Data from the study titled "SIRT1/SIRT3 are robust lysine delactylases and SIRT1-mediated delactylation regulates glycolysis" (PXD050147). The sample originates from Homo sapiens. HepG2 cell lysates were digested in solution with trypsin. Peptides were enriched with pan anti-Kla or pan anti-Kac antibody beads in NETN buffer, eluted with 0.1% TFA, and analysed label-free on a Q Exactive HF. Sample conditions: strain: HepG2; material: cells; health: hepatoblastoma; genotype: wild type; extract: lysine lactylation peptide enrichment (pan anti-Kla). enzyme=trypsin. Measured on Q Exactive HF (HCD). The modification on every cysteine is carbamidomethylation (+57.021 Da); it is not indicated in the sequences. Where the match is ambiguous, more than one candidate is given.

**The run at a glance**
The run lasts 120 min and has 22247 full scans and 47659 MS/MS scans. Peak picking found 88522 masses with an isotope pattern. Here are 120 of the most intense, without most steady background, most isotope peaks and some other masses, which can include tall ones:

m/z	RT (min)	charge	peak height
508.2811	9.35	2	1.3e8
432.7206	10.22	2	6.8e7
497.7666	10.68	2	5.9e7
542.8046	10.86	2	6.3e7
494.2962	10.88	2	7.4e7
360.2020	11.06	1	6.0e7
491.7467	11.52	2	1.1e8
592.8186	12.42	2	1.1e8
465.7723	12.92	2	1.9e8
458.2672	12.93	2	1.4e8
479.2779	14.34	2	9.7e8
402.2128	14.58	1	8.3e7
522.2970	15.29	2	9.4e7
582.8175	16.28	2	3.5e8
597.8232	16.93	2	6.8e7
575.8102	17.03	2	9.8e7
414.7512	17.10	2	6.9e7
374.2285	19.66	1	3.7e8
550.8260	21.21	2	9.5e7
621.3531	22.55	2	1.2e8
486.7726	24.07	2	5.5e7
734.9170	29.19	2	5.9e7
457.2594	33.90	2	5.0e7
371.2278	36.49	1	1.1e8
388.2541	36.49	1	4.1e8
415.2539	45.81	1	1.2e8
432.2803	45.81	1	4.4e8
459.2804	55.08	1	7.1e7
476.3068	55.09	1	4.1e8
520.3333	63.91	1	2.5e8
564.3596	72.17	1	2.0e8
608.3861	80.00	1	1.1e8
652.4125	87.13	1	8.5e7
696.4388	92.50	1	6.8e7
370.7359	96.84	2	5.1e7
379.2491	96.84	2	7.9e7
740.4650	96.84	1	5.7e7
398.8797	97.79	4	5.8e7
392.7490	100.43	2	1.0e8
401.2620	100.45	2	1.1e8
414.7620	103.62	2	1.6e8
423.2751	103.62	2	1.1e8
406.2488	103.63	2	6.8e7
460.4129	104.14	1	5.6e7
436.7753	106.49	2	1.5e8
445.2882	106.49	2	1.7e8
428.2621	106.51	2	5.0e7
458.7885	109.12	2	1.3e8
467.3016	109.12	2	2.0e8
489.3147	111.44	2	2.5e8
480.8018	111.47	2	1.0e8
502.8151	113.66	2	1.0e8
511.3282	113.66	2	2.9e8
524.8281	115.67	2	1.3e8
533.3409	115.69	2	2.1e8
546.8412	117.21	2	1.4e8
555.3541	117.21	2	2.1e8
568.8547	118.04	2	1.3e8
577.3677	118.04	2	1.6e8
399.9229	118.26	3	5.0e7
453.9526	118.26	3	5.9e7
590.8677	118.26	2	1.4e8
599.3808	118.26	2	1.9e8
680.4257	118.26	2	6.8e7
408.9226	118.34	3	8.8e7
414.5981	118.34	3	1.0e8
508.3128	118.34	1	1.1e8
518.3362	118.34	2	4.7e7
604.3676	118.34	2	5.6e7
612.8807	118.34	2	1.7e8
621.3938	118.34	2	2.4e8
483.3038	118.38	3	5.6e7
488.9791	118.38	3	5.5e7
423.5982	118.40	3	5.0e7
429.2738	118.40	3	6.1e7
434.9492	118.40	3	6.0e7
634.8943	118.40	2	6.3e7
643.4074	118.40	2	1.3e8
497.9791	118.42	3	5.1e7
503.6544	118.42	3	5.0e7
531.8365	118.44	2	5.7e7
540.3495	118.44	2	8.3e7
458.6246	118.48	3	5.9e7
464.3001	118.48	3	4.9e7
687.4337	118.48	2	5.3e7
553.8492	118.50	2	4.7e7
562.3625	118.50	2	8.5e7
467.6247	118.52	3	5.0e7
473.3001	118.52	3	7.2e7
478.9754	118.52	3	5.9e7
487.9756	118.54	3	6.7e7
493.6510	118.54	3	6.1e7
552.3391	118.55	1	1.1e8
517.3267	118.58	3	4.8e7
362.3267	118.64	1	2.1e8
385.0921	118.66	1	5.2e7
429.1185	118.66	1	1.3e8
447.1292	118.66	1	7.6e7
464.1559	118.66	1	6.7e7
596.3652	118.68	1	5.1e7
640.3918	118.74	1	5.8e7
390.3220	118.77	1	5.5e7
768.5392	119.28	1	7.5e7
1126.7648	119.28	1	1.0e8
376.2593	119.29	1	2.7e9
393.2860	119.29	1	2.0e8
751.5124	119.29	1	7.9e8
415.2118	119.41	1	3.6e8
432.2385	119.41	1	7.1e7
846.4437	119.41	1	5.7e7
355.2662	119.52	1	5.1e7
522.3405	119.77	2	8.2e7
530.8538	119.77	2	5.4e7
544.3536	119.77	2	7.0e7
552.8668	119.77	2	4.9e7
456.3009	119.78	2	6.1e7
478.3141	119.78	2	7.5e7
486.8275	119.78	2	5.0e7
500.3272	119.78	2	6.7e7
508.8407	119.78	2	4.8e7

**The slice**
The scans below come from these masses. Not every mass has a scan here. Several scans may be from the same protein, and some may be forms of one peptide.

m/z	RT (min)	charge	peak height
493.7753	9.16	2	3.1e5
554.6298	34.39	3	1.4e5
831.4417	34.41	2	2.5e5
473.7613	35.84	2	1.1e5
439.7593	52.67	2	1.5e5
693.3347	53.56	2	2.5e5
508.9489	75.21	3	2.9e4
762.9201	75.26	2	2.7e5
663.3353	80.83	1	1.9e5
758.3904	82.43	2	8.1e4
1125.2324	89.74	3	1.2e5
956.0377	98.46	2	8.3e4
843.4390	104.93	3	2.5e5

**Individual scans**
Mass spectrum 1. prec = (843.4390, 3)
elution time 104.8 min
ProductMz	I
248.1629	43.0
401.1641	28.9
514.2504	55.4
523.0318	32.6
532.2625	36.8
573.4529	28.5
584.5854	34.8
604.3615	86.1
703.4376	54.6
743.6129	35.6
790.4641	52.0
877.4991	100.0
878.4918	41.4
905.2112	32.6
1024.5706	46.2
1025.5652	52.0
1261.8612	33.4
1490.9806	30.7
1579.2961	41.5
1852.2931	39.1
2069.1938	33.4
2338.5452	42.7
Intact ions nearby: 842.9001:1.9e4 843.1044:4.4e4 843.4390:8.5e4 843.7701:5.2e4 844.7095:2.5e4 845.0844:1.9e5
Peak assignments:
- 248.1629: y2 +TK
- 604.3615: y6
- 703.4376: y7 +V
- 790.4641: y8 +S
- 877.4991: y9 +S
- 1024.5706: y10 +F
- 532.2625: b5
- 401.1641: b4-H2O
- 514.2504: b5-H2O
- 1025.5652: y10+i
Candidates:
1. TSETLSQAGQK[Lactyl]ASAAFSSVGSVITK with an M+1 precursor - low
From: Tumor protein D52 (TPD52, P55327), if the peptide is right

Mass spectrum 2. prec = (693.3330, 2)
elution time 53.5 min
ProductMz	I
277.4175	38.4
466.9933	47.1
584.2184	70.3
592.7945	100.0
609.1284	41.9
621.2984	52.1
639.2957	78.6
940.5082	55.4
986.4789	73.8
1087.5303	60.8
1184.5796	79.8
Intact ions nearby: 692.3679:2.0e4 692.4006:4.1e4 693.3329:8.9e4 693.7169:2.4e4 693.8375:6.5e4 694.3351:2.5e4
Peak assignments:
- 639.2957: y5
- 986.4789: y7 +FK[Lactyl]
- 1087.5303: y8 +T
- 1184.5796: y9 +P
- 592.7945: y9²⁺
Candidates:
1. NSPTFK[Lactyl]SFEEK - low
From: Tumor protein D52 (TPD52, P55327), if the peptide is right

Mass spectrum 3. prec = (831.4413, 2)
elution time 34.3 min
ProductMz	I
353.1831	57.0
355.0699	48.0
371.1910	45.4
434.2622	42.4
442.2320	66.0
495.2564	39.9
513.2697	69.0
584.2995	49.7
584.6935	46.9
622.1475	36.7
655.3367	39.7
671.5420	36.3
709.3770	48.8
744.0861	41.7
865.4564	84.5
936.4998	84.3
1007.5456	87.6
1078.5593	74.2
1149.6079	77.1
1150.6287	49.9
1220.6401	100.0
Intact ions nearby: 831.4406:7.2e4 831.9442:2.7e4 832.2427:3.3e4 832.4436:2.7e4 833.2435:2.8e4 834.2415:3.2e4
Peak assignments:
- 434.2622: y3 +K[Lactyl]SK
- 709.3770: y6 +SST
- 865.4564: y8 +GV
- 936.4998: y9 +A
- 1007.5456: y10 +A
- 1078.5593: y11 +A
- 1149.6079: y12 +A
- 1220.6401: y13 +A
- 371.1910: b4
- 442.2320: b5 +A
- 513.2697: b6 +A
- 584.2995: b7 +A
- 655.3367: b8 +A
- 353.1831: b4-H2O
- 495.2564: b6-H2O
Candidates:
1. APTTAAAAAAGVSSTK[Lactyl]SK - high
From: Melanoma-associated antigen B2 (MAGEB2, O15479)

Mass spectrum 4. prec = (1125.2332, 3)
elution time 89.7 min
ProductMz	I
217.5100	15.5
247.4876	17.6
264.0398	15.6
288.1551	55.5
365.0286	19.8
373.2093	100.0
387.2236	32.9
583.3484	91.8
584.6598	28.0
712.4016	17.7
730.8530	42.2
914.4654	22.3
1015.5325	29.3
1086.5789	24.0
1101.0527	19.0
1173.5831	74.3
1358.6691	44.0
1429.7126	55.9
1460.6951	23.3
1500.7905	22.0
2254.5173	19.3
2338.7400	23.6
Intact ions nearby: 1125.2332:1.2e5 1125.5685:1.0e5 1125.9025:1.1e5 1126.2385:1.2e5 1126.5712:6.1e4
Peak assignments:
- 373.2093: y3 +PEK
- 583.3484: y5 +PL
- 712.4016: y6 +E
- 914.4654: y8 +TT
- 1015.5325: y9 +T
- 1086.5789: y10 +A
- 1173.5831: y11 +S
- 1358.6691: y13 +NA
- 1429.7126: y14 +A
- 288.1551: b2 +SK[Lactyl]
- 387.2236: b3 +V
- 1460.6951: b15
- 730.8530: b15²⁺
- 1101.0527: b23²⁺
Candidates:
1. SK[Lactyl]VGGTKPAGGDFGEVLNSAANASATTTEPLPEK - low
From: Tumor protein D52 (TPD52, P55327), if the peptide is right

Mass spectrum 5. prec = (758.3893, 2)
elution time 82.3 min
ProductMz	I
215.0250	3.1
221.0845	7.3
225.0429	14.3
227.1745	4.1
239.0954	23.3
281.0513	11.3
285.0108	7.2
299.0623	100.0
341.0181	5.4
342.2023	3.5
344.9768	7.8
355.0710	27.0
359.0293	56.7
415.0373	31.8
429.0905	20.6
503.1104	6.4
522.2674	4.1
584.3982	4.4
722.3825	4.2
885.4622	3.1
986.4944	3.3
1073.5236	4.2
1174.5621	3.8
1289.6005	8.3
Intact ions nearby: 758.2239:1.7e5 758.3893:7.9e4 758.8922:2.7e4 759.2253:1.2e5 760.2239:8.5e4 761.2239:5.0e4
Peak assignments:
- 522.2674: y4
- 722.3825: y5 +K[Lactyl]
- 986.4944: y7 +TY
- 1073.5236: y8 +S
- 1289.6005: y10 +DT
- 227.1745: b2 +LL
- 342.2023: b3 +D
Candidates:
1. LLDTSTYK[Lactyl]EAFR - low
From: Phosphomevalonate kinase (PMVK, Q15126), if the peptide is right

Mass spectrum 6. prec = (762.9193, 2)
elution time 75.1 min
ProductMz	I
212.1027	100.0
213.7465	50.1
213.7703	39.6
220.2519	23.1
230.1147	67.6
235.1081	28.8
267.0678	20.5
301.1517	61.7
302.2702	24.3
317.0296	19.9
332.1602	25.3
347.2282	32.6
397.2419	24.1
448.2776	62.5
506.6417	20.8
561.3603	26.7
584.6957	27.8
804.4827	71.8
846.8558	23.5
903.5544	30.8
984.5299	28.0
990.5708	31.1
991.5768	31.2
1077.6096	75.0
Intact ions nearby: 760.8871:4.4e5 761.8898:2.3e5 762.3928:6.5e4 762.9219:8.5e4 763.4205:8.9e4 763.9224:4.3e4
Peak assignments:
- 347.2282: y2 +K[Lactyl]K
- 448.2776: y3 +T
- 561.3603: y4 +I
- 804.4827: y7 +GSV
- 903.5544: y8 +V
- 990.5708: y9 +S
- 1077.6096: y10 +S
- 230.1147: b3 +ASA
- 301.1517: b4 +A
- 212.1027: b3-H2O
- 235.1081: internal-FS
- 991.5768: y9+i
Candidates:
1. ASAAFSSVGSVITK[Lactyl]K - high
From: Tumor protein D52 (TPD52, P55327)

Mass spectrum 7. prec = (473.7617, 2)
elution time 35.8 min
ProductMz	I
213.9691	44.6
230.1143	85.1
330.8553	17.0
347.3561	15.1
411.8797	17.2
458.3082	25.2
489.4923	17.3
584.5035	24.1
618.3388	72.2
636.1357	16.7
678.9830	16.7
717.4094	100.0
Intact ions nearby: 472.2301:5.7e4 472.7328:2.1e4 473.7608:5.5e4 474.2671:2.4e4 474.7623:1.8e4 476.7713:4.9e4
Peak assignments:
- 458.3082: y4
- 618.3388: y5 +C
- 717.4094: y6 +V
- 230.1143: b2 +TQ
Candidates:
1. TQVCGILR - high
From: Glucose-6-phosphate 1-dehydrogenase (G6PD, P11413)

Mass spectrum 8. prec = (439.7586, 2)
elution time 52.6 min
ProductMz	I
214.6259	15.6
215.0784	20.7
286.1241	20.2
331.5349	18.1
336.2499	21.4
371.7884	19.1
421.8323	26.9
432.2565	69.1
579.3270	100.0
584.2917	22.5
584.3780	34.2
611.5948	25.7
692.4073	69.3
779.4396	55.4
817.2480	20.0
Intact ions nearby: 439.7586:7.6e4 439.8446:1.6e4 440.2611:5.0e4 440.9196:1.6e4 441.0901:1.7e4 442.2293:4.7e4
Peak assignments:
- 432.2565: y3 +GK[Lactyl]R
- 579.3270: y4 +F
- 692.4073: y5 +L
- 779.4396: y6 +S
Candidates:
1. VSLFGK[Lactyl]R - high
From: Kinetochore protein NDC80 homolog (NDC80, O14777)

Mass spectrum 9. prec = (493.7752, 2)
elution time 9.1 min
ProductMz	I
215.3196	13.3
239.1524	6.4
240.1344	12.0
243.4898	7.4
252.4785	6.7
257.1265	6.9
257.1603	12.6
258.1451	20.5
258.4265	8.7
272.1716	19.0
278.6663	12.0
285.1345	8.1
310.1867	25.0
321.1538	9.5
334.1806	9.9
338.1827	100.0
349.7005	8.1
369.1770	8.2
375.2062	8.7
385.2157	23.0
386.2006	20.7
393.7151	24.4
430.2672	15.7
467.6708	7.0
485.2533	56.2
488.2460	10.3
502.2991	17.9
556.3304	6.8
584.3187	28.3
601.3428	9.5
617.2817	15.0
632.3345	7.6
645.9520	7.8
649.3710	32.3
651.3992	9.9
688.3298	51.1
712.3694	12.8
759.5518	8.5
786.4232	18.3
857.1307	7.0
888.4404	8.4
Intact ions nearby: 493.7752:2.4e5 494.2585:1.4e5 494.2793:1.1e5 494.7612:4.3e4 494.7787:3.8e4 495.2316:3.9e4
Peak assignments:
- 502.2991: y4
- 649.3710: y5 +F
- 786.4232: y6 +H
- 393.7151: y6²⁺
- 338.1827: b2 +K[Lactyl]H
- 485.2533: b3 +F
- 584.3187: b4 +V
- 712.3694: b5 +Q
- 257.1603: y2-H2O
- 258.1451: y2-NH3
- 386.2006: y3-NH3
- 632.3345: y5-NH3
- 321.1538: b2-NH3
- 310.1867: a2
- 257.1265: internal-QQ
- 285.1345: internal-HF
Candidates:
1. K[Lactyl]HFVQQK - high
From: Phosphatidylinositol 5-phosphate 4-kinase type-2 gamma (PIP4K2C, Q8TBX8)

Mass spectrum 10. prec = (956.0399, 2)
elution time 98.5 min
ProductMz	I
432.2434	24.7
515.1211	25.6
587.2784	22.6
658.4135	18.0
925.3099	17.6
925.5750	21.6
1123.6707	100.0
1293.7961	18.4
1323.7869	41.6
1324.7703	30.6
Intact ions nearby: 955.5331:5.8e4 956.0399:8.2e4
Peak assignments:
- 432.2434: y4
- 658.4135: y6 +LL
- 925.5750: y9 +PAV
- 1123.6707: y11 +PT
- 1323.7869: y13 +SL
- 587.2784: b5
Candidates:
1. ANSNK[Lactyl]SLPTPAVLLSPTK with an M+1 precursor - low
From: Palladin (PALLD, Q8WX93), if the peptide is right

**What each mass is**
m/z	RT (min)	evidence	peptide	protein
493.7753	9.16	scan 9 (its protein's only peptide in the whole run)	K[Lactyl]HFVQQK	PIP4K2C (rests on one peptide)
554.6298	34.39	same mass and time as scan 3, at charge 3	APTTAAAAAAGVSSTK[Lactyl]SK	MAGEB2
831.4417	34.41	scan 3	APTTAAAAAAGVSSTK[Lactyl]SK	MAGEB2
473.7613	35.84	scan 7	TQVCGILR	G6PD
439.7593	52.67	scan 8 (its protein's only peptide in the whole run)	VSLFGK[Lactyl]R	NDC80 (rests on one peptide)
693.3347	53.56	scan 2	NSPTFK[Lactyl]SFEEK (only a guess)	TPD52, if the peptide is right
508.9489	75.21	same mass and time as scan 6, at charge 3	ASAAFSSVGSVITK[Lactyl]K	TPD52
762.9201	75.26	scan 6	ASAAFSSVGSVITK[Lactyl]K	TPD52
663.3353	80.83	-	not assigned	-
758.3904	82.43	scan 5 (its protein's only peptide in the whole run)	LLDTSTYK[Lactyl]EAFR (only a guess)	PMVK, if the peptide is right (rests on one peptide)
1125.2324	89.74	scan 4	SK[Lactyl]VGGTKPAGGDFGEVLNSAANASATTTEPLPEK (only a guess)	TPD52, if the peptide is right
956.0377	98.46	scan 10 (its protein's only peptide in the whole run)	ANSNK[Lactyl]SLPTPAVLLSPTK with an M+1 precursor (only a guess)	PALLD, if the peptide is right (rests on one peptide)
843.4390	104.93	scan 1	TSETLSQAGQK[Lactyl]ASAAFSSVGSVITK with an M+1 precursor (only a guess)	TPD52, if the peptide is right